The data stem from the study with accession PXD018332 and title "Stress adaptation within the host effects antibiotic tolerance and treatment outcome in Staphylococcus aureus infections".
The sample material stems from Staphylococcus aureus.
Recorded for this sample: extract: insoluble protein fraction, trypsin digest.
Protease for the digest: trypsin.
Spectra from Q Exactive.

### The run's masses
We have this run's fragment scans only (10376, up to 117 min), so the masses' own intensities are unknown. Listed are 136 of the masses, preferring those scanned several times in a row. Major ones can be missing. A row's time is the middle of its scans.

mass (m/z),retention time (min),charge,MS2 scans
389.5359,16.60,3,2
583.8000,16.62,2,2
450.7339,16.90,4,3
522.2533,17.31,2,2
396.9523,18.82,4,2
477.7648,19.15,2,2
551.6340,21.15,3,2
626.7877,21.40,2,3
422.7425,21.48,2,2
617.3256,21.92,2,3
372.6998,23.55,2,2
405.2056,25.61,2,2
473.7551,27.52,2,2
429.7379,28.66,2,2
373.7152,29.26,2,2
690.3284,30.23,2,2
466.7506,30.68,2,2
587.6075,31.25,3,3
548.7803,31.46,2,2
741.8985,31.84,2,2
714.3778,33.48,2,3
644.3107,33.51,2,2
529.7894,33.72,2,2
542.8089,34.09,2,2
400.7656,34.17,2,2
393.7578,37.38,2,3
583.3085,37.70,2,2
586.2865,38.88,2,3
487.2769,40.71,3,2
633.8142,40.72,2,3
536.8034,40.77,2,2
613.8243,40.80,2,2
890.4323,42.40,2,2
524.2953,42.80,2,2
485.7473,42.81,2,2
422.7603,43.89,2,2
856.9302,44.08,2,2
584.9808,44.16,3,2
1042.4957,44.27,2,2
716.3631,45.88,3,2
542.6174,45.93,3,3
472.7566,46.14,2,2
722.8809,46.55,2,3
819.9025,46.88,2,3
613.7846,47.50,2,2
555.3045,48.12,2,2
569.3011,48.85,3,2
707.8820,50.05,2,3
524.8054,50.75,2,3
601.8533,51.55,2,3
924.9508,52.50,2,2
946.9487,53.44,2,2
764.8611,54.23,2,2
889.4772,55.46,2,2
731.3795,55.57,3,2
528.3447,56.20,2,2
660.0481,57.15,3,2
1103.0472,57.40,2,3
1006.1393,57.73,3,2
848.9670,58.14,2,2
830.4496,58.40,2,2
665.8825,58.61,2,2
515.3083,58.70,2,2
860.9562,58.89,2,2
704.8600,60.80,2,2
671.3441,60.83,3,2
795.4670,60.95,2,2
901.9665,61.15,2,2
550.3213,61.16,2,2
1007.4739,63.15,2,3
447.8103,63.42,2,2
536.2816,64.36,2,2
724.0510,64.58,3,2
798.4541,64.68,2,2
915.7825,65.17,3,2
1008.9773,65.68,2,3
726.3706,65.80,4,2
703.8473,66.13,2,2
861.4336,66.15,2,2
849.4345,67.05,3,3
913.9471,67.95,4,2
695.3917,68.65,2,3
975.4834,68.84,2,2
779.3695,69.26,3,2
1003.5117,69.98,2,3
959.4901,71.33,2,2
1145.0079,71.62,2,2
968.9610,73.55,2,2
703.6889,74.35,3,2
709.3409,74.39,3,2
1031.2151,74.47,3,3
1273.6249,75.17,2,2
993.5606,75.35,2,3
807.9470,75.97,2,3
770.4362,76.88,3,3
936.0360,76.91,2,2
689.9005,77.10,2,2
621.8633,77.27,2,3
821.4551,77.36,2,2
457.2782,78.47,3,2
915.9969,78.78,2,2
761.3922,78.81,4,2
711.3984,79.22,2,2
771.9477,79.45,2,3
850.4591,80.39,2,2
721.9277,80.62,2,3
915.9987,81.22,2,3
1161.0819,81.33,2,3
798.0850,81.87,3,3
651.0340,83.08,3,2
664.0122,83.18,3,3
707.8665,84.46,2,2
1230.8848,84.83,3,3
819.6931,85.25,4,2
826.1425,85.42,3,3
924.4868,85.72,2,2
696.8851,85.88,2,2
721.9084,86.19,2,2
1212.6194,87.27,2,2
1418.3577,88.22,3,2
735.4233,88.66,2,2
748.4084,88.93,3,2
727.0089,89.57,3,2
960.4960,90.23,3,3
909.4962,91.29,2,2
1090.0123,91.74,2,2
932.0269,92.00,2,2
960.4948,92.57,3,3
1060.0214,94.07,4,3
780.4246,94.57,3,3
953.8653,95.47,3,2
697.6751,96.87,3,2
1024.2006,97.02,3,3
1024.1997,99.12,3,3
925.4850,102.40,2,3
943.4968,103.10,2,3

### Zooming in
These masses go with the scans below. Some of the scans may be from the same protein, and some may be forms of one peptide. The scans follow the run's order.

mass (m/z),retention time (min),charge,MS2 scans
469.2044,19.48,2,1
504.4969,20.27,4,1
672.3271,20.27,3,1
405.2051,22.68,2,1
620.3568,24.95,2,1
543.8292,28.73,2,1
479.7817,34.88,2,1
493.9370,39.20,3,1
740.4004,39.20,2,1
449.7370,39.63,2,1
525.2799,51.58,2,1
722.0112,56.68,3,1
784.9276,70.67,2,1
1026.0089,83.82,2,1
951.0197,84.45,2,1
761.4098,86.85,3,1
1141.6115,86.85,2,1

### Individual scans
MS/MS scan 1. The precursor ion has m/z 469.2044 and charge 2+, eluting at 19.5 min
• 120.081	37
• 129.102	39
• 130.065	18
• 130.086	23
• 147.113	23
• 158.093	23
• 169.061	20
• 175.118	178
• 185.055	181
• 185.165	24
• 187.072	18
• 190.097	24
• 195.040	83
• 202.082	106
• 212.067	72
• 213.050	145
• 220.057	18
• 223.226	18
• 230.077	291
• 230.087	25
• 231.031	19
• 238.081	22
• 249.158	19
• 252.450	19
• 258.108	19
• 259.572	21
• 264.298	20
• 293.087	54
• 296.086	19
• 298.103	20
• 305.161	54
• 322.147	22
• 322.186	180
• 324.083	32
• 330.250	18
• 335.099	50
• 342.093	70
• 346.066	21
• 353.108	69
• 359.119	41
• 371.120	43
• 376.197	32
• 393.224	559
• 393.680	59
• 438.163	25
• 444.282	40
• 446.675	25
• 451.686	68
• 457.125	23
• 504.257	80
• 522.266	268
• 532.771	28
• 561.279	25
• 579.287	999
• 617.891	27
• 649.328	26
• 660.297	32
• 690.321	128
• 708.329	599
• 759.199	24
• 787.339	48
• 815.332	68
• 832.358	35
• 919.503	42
Explained peaks:
mz,ion
175.118,y1 +R
322.186,y2 +F
393.224,y3 +A
522.266,y4 +E
579.287,y5 +G
708.329,y6 +E
230.077,b2 +DN
359.119,b3 +E
158.093,y1-NH3
305.161,y2-NH3
376.197,y3-NH3
504.257,y4-H2O
561.279,y5-H2O
690.321,y6-H2O
212.067,b2-H2O
213.050,b2-NH3
342.093,b3-NH3
202.082,a2
169.061,EG-H2O internal
187.072,EG internal
258.108,GEA internal
120.081,imm. F
Sequence: DNEGEAFR (99%)

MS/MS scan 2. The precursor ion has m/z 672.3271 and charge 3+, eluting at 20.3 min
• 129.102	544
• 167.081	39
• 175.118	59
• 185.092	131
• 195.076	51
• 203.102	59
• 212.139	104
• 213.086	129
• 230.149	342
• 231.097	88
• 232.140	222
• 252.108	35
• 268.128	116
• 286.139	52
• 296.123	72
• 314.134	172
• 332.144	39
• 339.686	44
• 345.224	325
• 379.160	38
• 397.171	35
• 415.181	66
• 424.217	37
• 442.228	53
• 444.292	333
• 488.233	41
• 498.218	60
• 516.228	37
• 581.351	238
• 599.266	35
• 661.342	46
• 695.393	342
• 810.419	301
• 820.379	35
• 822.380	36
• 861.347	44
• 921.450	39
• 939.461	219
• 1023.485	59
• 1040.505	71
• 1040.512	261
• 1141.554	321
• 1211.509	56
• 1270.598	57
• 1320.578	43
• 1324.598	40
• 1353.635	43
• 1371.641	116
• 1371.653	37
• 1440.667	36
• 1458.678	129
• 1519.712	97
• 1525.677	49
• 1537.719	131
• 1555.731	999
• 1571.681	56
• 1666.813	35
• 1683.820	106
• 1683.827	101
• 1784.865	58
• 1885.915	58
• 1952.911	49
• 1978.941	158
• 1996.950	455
Explained peaks:
mz,ion
175.118,y1 +R
232.140,y2 +G
345.224,y3 +L
444.292,y4 +V
581.351,y5 +H
695.393,y6 +N
810.419,y7 +D
939.461,y8 +E
1040.512,y9 +T
1141.554,y10 +T
1270.598,y11 +E
1371.653,y12 +T
1458.678,y13 +S
1555.731,y14 +P
1683.827,y15 +K
1784.865,y16 +T
1885.915,y17 +T
231.097,b2 +ET
332.144,b3 +T
488.233,b9++
1320.578,b12 +TED
1571.681,b14 +NH
339.686,y6-NH3++
921.450,y8-H2O
1023.485,y9-NH3
1353.635,y12-H2O
1440.667,y13-H2O
1537.719,y14-H2O
213.086,b2-H2O
314.134,b3-H2O
442.228,b4-H2O
203.102,a2
167.081,PS-H2O internal
185.092,PS internal
212.139,TK-H2O internal
230.149,TK internal
252.108,NH internal
268.128,PST-H2O internal
286.139,PST internal
415.181,PSTE internal
516.228,PSTET internal
Sequence: ETTKPSTETTEDNHVLGR (99%)

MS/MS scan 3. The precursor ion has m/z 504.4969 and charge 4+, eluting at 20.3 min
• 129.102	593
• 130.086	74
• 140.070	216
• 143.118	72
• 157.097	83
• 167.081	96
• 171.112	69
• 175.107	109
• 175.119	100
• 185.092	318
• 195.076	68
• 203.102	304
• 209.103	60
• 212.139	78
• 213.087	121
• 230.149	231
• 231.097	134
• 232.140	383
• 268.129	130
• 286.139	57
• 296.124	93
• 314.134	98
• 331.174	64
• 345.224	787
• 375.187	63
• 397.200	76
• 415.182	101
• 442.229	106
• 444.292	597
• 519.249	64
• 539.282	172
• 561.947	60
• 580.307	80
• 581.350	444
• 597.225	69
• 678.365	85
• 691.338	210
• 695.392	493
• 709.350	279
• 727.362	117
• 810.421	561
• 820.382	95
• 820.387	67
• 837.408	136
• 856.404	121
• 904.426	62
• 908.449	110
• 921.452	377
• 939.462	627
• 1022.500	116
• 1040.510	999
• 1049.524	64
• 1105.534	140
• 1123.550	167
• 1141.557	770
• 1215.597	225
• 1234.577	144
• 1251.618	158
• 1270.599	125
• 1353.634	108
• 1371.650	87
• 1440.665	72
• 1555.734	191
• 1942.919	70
The same neutral mass as scan 2, in a different charge state and at about the same time. The peaks in common include scan 2's y6, y7, y8, y9, y10, y11, y12 and y14.
Explained peaks:
mz,ion
175.119,y1 +R
232.140,y2 +G
345.224,y3 +L
444.292,y4 +V
581.350,y5 +H
695.392,y6 +N
810.421,y7 +D
939.462,y8 +E
1040.510,y9 +T
1141.557,y10 +T
1270.599,y11 +E
1371.650,y12 +T
1555.734,y14 +PS
519.249,y14+++
561.947,y15+++ +K
231.097,b2 +ET
678.365,y6-NH3
397.200,y7-NH3++
921.452,y8-H2O
1022.500,y9-H2O
1123.550,y10-H2O
1353.634,y12-H2O
1440.665,y13-H2O
213.087,b2-H2O
314.134,b3-H2O
442.229,b4-H2O
539.282,b5-H2O
727.362,b7-H2O
856.404,b8-H2O
203.102,a2
143.118,LG-CO internal
157.097,PS-CO internal
167.081,PS-H2O internal
171.112,LG internal
185.092,PS internal
212.139,TK-H2O internal
230.149,TK internal
268.129,PST-H2O internal
286.139,PST internal
415.182,PSTE internal
Sequence: ETTKPSTETTEDNHVLGR (99%)

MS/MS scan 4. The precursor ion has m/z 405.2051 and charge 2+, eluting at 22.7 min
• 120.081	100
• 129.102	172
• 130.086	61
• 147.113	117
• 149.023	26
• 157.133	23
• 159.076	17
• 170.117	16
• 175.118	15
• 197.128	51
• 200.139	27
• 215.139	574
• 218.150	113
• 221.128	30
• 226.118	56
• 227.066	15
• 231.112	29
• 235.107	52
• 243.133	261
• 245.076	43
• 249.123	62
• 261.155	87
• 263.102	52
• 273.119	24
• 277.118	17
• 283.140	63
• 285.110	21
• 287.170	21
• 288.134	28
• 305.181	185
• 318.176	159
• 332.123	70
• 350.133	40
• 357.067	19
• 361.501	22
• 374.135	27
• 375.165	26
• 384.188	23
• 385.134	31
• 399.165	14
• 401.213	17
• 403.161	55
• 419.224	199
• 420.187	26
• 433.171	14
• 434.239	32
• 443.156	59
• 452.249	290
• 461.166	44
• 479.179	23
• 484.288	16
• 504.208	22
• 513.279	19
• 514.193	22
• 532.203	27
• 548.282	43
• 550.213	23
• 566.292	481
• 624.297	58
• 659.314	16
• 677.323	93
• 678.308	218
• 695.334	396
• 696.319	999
Explained peaks:
mz,ion
147.113,y1 +K
218.150,y2 +A
305.181,y3 +S
452.249,y4 +F
696.319,y6 +ED
243.133,b2 +IE
129.102,y1-H2O
130.086,y1-NH3
200.139,y2-H2O
287.170,y3-H2O
434.239,y4-H2O
678.308,y6-H2O
215.139,a2
159.076,SA internal
227.066,ED-H2O internal
235.107,FS internal
245.076,ED internal
263.102,DF internal
332.123,DFS-H2O internal
350.133,DFS internal
479.179,EDFS internal
120.081,imm. F
Sequence: IEDFSAK (99%)

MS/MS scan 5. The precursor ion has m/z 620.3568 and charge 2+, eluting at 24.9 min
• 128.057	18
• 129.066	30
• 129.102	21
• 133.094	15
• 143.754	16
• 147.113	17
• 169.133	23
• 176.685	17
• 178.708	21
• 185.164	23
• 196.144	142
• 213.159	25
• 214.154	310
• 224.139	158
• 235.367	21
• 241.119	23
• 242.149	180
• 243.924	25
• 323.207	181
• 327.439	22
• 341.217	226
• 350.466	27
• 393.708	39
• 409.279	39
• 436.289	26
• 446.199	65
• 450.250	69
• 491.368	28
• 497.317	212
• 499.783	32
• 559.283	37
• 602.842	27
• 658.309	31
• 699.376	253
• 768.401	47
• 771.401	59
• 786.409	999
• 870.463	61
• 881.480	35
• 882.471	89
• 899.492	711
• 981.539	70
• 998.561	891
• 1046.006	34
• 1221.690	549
Explained peaks:
mz,ion
147.113,y1 +K
497.317,y4 +RPP
699.376,y6 +SD
786.409,y7 +S
393.708,y7++
998.561,y9 +VI
499.783,y9++
242.149,b2 +QI
341.217,b3 +V
899.492,b8
450.250,b8++
129.102,y1-H2O
768.401,y7-H2O
981.539,y9-NH3
224.139,b2-H2O
323.207,b3-H2O
436.289,b4-H2O
881.480,b8-H2O
882.471,b8-NH3
214.154,a2
185.164,IV-CO internal
213.159,IV internal
446.199,SSDR internal
Sequence: QIVISSDRPPK (99%)

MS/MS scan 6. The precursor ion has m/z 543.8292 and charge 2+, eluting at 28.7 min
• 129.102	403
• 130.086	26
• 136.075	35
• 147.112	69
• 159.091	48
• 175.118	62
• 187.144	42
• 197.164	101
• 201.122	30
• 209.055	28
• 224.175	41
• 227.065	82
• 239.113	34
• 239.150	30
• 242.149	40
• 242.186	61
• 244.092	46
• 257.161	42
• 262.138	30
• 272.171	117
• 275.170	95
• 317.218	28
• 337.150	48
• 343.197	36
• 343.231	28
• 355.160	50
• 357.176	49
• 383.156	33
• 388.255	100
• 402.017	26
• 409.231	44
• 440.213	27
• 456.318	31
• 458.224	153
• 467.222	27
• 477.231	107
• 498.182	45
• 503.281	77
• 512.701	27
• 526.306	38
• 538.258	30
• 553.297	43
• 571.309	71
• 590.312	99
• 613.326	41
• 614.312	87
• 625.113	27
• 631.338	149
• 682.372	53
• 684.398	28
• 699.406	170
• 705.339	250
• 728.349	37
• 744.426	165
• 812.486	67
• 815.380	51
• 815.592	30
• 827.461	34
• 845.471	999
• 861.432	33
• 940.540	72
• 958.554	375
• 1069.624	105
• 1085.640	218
Explained peaks:
mz,ion
147.112,y1 +K
275.170,y2 +Q
388.255,y3 +I
503.281,y4 +D
631.338,y5 +Q
744.426,y6 +I
845.471,y7 +T
958.554,y8 +I
242.186,b2 +KI
343.231,b3 +T
456.318,b4 +I
699.406,b6 +QD
812.486,b7 +I
940.540,b8 +Q
129.102,y1-H2O
130.086,y1-NH3
257.161,y2-H2O
613.326,y5-H2O
614.312,y5-NH3
827.461,y7-H2O
224.175,b2-H2O
682.372,b6-NH3
242.149,IQ internal
244.092,QD internal
343.197,TIQ internal
357.176,IQD internal
458.224,TIQD internal
Sequence: KITIQDIQK (99%)

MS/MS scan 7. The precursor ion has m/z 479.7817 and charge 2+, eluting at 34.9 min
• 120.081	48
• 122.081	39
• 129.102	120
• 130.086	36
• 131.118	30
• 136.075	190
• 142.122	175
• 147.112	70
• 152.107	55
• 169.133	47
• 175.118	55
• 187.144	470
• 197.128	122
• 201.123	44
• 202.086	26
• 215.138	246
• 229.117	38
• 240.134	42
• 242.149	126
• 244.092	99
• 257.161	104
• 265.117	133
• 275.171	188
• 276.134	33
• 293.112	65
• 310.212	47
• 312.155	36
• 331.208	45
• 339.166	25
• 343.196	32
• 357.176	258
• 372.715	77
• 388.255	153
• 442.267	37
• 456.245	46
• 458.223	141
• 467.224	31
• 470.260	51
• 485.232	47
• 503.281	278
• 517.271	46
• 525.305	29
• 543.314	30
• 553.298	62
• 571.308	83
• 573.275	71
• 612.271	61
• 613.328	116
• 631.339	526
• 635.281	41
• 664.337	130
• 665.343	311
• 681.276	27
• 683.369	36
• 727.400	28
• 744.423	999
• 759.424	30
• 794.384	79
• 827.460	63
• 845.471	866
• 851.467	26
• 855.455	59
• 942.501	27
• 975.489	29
Compared with scan 6, this peptide measures about 128.10 Da lighter. The peaks in common include scan 6's y1, y2, y3, y4, y5, y6 and y7. Shifted by that mass: scan 6's b3 to 215.138 (b2 here), b6 to 571.308 (b5 here).
Explained peaks:
mz,ion
147.112,y1 +K
275.171,y2 +Q
388.255,y3 +I
503.281,y4 +D
631.339,y5 +Q
744.423,y6 +I
372.715,y6++
845.471,y7 +T
215.138,b2 +IT
571.308,b5 +IQD
129.102,y1-H2O
130.086,y1-NH3
257.161,y2-H2O
613.328,y5-H2O
727.400,y6-NH3
827.460,y7-H2O
197.128,b2-H2O
310.212,b3-H2O
553.298,b5-H2O
187.144,a2
543.314,a5
201.123,DI-CO internal
229.117,DI internal
242.149,IQ internal
244.092,QD internal
343.196,TIQ internal
357.176,IQD internal
458.223,TIQD internal
470.260,IQDI internal
485.232,QDIQ internal
Sequence: ITIQDIQK (99%)

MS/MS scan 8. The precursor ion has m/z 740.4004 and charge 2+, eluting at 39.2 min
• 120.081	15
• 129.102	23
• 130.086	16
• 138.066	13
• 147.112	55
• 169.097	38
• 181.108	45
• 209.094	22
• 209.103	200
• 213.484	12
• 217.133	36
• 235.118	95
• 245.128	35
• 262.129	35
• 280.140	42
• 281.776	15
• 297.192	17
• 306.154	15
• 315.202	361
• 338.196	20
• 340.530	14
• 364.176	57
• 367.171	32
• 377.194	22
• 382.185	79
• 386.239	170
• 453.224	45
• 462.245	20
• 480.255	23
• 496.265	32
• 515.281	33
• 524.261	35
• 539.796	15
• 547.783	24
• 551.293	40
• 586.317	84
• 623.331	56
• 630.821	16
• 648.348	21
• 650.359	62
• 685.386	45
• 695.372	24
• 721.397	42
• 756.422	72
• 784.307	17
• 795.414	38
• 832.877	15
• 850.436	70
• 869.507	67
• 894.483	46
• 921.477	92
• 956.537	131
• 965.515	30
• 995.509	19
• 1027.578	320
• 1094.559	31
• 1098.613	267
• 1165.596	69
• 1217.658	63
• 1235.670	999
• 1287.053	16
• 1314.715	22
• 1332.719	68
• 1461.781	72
Explained peaks:
mz,ion
147.112,y1 +K
315.202,y3 +PA
386.239,y4 +A
515.281,y5 +E
586.317,y6 +A
685.386,y7 +V
756.422,y8 +A
869.507,y9 +L
956.537,y10 +S
1027.578,y11 +A
1098.613,y12 +A
1235.670,y13 +H
1332.719,y14 +P
245.128,b2 +FP
382.185,b3 +H
453.224,b4 +A
524.261,b5 +A
795.414,b8 +SLA
894.483,b9 +V
965.515,b10 +A
1094.559,b11 +E
547.783,b11++
1165.596,b12 +A
129.102,y1-H2O
130.086,y1-NH3
297.192,y3-H2O
1217.658,y13-H2O
1314.715,y14-H2O
364.176,b3-H2O
217.133,a2
496.265,a5
169.097,AP internal
181.108,HA-CO internal
209.103,HA internal
235.118,PH internal
280.140,HAA internal
306.154,PHA internal
367.171,HAAS internal
377.194,PHAA internal
120.081,imm. F
Sequence: FPHAASLAVAEAPAK (99%)

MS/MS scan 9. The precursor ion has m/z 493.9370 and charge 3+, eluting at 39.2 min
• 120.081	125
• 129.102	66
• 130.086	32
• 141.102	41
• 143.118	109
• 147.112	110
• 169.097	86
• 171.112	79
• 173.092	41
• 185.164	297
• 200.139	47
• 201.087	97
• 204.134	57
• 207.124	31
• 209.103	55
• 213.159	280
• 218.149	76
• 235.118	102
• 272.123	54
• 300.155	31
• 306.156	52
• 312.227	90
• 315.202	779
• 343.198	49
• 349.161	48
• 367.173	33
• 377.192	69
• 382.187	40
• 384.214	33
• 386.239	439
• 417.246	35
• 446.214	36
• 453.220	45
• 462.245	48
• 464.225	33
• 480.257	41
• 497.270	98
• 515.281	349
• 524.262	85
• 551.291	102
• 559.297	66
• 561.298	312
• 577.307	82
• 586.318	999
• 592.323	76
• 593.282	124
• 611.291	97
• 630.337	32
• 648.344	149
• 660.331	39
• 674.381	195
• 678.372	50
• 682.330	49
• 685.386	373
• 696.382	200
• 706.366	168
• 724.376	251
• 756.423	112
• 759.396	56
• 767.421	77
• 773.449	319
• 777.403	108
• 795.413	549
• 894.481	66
Same neutral mass as scan 8, at another charge and at about the same time. The peaks in common include scan 8's b9, y1, y3, y4, y5, y6, y7 and y8.
Explained peaks:
mz,ion
147.112,y1 +K
218.149,y2 +A
315.202,y3 +P
386.239,y4 +A
515.281,y5 +E
586.318,y6 +A
685.386,y7 +V
343.198,y7++
756.423,y8 +A
382.187,b3 +FPH
453.220,b4 +A
524.262,b5 +A
611.291,b6 +S
724.376,b7 +L
795.413,b8 +A
894.481,b9 +V
129.102,y1-H2O
130.086,y1-NH3
200.139,y2-H2O
497.270,y5-H2O
593.282,b6-H2O
706.366,b7-H2O
777.403,b8-H2O
696.382,a7
767.421,a8
141.102,AP-CO internal
143.118,AV-CO internal
169.097,AP internal
171.112,AV internal
173.092,AE-CO internal
201.087,AE internal
207.124,PH-CO internal
209.103,HA internal
235.118,PH internal
272.123,AEA internal
300.155,VAE internal
306.156,PHA internal
367.173,HAAS internal
377.192,PHAA internal
464.225,PHAAS internal
577.307,PHAASL internal
120.081,imm. F
Sequence: FPHAASLAVAEAPAK (99%)

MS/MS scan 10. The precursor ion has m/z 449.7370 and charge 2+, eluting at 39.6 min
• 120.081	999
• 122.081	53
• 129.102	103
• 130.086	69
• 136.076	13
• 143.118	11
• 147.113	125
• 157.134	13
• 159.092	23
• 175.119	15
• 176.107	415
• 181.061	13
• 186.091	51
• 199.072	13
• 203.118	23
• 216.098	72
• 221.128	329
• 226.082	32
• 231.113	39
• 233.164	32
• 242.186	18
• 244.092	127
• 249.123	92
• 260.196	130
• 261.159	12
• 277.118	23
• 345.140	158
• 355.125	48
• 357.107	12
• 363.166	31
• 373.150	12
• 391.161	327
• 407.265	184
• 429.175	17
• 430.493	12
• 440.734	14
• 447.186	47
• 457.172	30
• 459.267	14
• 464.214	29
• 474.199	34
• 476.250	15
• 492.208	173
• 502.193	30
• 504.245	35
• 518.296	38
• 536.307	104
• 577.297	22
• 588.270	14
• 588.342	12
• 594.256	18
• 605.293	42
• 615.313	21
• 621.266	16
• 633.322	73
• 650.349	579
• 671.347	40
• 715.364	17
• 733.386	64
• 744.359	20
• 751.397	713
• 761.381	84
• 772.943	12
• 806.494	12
Explained peaks:
mz,ion
147.113,y1 +K
260.196,y2 +I
407.265,y3 +F
536.307,y4 +E
650.349,y5 +N
751.397,y6 +T
249.123,b2 +FT
363.166,b3 +N
492.208,b4 +E
129.102,y1-H2O
130.086,y1-NH3
242.186,y2-H2O
518.296,y4-H2O
633.322,y5-NH3
733.386,y6-H2O
231.113,b2-H2O
474.199,b4-H2O
621.266,b5-H2O
221.128,a2
464.214,a4
440.734,p-H2O++
216.098,TN internal
226.082,NE-H2O internal
233.164,FI-CO internal
244.092,NE internal
261.159,FI internal
277.118,EF internal
345.140,TNE internal
373.150,NEF-H2O internal
391.161,NEF internal
504.245,NEFI internal
120.081,imm. F
Sequence: FTNEFIK (99%)

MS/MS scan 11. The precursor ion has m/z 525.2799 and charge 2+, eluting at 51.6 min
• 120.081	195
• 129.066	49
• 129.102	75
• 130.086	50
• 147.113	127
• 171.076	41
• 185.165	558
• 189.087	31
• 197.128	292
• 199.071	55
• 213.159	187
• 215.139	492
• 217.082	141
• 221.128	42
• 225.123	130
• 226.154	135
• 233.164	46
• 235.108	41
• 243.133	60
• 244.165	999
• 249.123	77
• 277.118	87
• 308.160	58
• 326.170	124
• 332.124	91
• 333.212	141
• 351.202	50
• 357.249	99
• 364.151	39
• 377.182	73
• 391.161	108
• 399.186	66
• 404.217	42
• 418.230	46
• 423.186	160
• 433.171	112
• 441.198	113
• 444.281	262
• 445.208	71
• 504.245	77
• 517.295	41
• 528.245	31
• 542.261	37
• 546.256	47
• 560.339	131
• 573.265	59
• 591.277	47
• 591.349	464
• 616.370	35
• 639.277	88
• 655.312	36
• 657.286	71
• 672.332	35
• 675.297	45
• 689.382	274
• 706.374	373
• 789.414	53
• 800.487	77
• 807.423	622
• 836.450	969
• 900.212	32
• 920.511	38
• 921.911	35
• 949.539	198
Explained peaks:
mz,ion
147.113,y1 +K
244.165,y2 +P
357.249,y3 +L
444.281,y4 +S
591.349,y5 +F
706.374,y6 +D
807.423,y7 +T
404.217,y7++
920.511,y8 +L
243.133,b2 +EL
129.102,y1-H2O
130.086,y1-NH3
226.154,y2-H2O
789.414,y7-H2O
225.123,b2-H2O
326.170,b3-H2O
441.198,b4-H2O
675.297,b6-H2O
215.139,a2
189.087,TD-CO internal
199.071,TD-H2O internal
217.082,TD internal
235.108,FS internal
364.151,TDF internal
120.081,imm. F
Sequence: ELTDFSLPK (99%)
Likely interfering peptide: VLFENISVK, 2+, precursor 524.81. Ions: b2 213.159, y3 333.212, y5 560.339, y6 689.382, y7 836.450, y8 949.539

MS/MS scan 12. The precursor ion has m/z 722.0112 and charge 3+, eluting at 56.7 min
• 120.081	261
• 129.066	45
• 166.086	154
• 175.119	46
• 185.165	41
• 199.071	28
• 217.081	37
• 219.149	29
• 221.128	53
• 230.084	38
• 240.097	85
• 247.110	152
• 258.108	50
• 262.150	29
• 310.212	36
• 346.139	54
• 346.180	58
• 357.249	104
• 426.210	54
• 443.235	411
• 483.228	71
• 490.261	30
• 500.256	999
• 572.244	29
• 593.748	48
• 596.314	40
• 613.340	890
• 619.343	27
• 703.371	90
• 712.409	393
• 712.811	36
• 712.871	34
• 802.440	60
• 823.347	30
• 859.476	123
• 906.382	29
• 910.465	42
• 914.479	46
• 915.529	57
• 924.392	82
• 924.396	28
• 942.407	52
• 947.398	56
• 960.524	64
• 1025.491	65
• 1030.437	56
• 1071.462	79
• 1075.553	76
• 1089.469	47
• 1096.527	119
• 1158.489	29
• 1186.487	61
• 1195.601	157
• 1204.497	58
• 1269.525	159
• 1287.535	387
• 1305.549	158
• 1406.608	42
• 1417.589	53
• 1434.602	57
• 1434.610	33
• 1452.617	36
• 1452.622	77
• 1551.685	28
Explained peaks:
mz,ion
175.119,y1 +R
346.180,y3 +GN
443.235,y4 +P
500.256,y5 +G
613.340,y6 +I
712.409,y7 +V
859.476,y8 +F
960.524,y9 +T
1075.553,y10 +D
258.108,b2 +EQ
942.407,b8
1089.469,b9 +F
1204.497,b10 +D
1305.549,b11 +T
1452.617,b12 +F
1551.685,b13 +V
426.210,y4-NH3
483.228,y5-NH3
596.314,y6-NH3
240.097,b2-H2O
572.244,b5-H2O
823.347,b7-H2O
924.396,b8-H2O
1071.462,b9-H2O
1186.487,b10-H2O
593.748,b10-H2O++
1287.535,b11-H2O
1434.610,b12-H2O
199.071,DT-H2O internal
217.081,DT internal
120.081,imm. F
Sequence: EQFNAHNTFDTFVIGPGNR (99%)
Likely interfering peptide: VM[Oxidation]VADYQFDPLK, 2+, precursor 721.36. Ions: b2 247.110, y3 357.249, y5 619.343, y7 910.465, y8 1025.491, y9 1096.527, y10 1195.601

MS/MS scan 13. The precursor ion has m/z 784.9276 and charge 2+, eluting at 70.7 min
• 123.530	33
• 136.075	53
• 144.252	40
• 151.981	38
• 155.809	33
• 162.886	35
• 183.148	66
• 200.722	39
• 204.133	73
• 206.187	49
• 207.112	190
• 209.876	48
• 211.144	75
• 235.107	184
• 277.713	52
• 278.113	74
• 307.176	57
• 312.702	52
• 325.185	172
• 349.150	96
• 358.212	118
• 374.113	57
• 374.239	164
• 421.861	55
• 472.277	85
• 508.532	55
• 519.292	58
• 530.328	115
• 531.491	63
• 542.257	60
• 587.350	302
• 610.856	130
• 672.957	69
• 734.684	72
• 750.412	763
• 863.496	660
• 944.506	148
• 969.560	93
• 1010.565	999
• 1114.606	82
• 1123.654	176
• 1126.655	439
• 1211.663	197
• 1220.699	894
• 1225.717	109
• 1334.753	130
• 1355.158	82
Explained peaks:
mz,ion
204.133,y2 +GK
374.239,y4 +GL
530.328,y6 +GV
587.350,y7 +G
750.412,y8 +Y
863.496,y9 +I
1010.565,y10 +F
1123.654,y11 +L
1220.699,y12 +P
610.856,y12++
1334.753,y13 +N
235.107,b2 +AY
349.150,b3 +N
542.257,b5-NH3
207.112,a2
183.148,PL-CO internal
211.144,PL internal
278.113,YN internal
325.185,NPL internal
358.212,PLF internal
136.075,imm. Y
Sequence: AYNPLFIYGGVGLGK (99%)

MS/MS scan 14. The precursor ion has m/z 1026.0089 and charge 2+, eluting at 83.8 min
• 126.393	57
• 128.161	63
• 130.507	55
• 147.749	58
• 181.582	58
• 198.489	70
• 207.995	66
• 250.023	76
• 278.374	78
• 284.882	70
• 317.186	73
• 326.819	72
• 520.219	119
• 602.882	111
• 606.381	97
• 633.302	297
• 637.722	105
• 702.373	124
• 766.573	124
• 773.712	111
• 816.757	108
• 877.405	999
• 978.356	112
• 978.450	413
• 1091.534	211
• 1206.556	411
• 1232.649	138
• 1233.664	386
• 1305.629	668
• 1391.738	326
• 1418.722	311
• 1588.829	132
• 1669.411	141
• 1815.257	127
Explained peaks:
mz,ion
877.405,y7
978.450,y8 +T
1091.534,y9 +I
1206.556,y10 +D
1305.629,y11 +V
1418.722,y12 +I
1588.829,y14 +GL
520.219,b4
633.302,b5 +L
Sequence: FEWGLIVDITPPDYETR (99%)

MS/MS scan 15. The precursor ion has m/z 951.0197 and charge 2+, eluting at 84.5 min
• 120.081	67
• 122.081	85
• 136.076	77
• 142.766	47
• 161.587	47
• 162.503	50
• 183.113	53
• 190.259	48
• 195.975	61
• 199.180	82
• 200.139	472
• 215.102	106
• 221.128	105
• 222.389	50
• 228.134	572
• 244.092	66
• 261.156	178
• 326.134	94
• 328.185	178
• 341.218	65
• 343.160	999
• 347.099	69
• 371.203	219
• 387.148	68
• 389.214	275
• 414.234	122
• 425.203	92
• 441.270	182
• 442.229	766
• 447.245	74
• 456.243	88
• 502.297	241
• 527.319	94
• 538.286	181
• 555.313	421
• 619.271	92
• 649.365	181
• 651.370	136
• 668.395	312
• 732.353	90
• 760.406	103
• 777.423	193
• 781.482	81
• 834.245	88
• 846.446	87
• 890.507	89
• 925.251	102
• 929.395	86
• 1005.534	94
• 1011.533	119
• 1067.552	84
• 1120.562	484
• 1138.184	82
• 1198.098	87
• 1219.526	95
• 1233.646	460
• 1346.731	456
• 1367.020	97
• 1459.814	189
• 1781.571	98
Explained peaks:
mz,ion
261.156,y2 +NK
389.214,y3 +Q
502.297,y4 +I
649.365,y5 +F
777.423,y6 +Q
890.507,y7 +I
1005.534,y8 +D
1120.562,y9 +D
1233.646,y10 +I
1346.731,y11 +L
1459.814,y12 +L
228.134,b2 +NI
343.160,b3 +D
442.229,b4 +V
555.313,b5 +L
668.395,b6 +L
781.482,b7 +I
1011.533,b9 +DD
371.203,y3-H2O
326.134,b3-NH3
425.203,b4-NH3
538.286,b5-NH3
651.370,b6-NH3
200.139,a2
414.234,a4
527.319,a5
215.102,DV internal
328.185,IDV internal
441.270,IDVL internal
120.081,imm. F
Sequence: NIDVLLIDDIQFIQNK (99%)

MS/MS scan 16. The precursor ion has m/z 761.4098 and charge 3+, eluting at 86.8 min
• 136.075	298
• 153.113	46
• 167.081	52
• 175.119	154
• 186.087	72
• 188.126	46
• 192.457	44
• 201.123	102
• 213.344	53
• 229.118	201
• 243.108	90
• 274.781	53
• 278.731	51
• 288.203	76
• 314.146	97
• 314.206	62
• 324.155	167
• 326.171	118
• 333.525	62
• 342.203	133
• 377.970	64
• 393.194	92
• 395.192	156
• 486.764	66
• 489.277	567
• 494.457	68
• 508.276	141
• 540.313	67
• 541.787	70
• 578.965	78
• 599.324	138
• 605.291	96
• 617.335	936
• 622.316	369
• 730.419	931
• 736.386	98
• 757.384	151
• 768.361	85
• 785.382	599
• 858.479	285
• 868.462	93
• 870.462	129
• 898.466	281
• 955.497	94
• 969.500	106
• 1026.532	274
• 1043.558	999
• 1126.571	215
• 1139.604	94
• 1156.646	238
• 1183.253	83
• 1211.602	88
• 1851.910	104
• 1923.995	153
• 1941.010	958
Explained peaks:
mz,ion
175.119,y1 +R
288.203,y2 +I
489.277,y4 +SN
617.335,y5 +Q
730.419,y6 +I
858.479,y7 +Q
486.764,y8++ +N
1043.558,y9 +A
1156.646,y10 +I
1941.010,y17
229.118,b2 +LD
342.203,b3 +I
736.386,b7
1126.571,b10 +LNY
599.324,y5-H2O
955.497,y8-NH3
1026.532,y9-NH3
1923.995,y17-NH3
201.123,a2
314.206,a3
186.087,AN internal
243.108,NQ internal
314.146,ANQ internal
324.155,PPE internal
326.171,DIP internal
395.192,PPEA internal
508.276,PPEAL internal
622.316,PPEALN internal
136.075,imm. Y
Sequence: LDIPPEALNYIANQIQSNIR (99%)

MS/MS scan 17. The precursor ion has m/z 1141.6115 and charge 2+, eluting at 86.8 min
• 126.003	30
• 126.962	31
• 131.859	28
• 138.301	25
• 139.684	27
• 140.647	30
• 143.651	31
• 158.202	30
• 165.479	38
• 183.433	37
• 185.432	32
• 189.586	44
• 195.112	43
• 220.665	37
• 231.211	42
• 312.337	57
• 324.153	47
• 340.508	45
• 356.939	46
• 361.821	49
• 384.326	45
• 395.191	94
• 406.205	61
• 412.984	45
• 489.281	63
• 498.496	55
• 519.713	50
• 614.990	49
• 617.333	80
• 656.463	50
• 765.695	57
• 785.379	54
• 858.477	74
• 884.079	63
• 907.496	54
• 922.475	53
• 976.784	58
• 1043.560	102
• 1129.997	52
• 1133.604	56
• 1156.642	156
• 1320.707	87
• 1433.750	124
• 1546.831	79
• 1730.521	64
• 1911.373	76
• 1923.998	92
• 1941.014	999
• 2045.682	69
Same neutral mass as scan 16, at another charge and at about the same time. Recurring here: that scan's y4, y5, y7, y9, y10 and y17.
Explained peaks:
mz,ion
489.281,y4
617.333,y5 +Q
858.477,y7 +QI
1043.560,y9 +AN
1156.642,y10 +I
1433.750,y12 +NY
1546.831,y13 +L
922.475,y16++ +PEA
1941.014,y17 +P
1923.998,y17-NH3
195.112,PP internal
324.153,PPE internal
395.191,PPEA internal
Sequence: LDIPPEALNYIANQIQSNIR (90%)

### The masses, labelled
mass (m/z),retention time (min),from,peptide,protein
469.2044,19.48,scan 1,DNEGEAFR,dnaA
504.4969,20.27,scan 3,ETTKPSTETTEDNHVLGR,dnaA
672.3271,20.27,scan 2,ETTKPSTETTEDNHVLGR,dnaA
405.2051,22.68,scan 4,IEDFSAK,dnaA
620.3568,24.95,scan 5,QIVISSDRPPK,dnaA
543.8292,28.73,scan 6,KITIQDIQK,dnaA
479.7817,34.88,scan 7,ITIQDIQK,dnaA
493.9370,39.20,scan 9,FPHAASLAVAEAPAK,dnaA
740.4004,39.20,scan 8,FPHAASLAVAEAPAK,dnaA
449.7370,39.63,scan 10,FTNEFIK,dnaA
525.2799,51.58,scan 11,ELTDFSLPK,dnaA
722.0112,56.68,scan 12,EQFNAHNTFDTFVIGPGNR,dnaA
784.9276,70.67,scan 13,AYNPLFIYGGVGLGK,dnaA
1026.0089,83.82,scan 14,FEWGLIVDITPPDYETR,dnaA
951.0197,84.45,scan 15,NIDVLLIDDIQFIQNK,dnaA
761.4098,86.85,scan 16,LDIPPEALNYIANQIQSNIR,dnaA
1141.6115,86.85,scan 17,LDIPPEALNYIANQIQSNIR,dnaA

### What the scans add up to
- Scans 1, 2, 3, 4, 5, 6, 7, 8, 9, 10, 11, 12, 13, 14, 15, 16 and 17: 14 peptides of Chromosomal replication initiator protein DnaA (dnaA, P68867). These scans cover residues 96-162, 190-196, 200-207, 212-227, 247-257, 270-286, 299-318, 358-366, 376-382 and 401-409 of its 453 residues.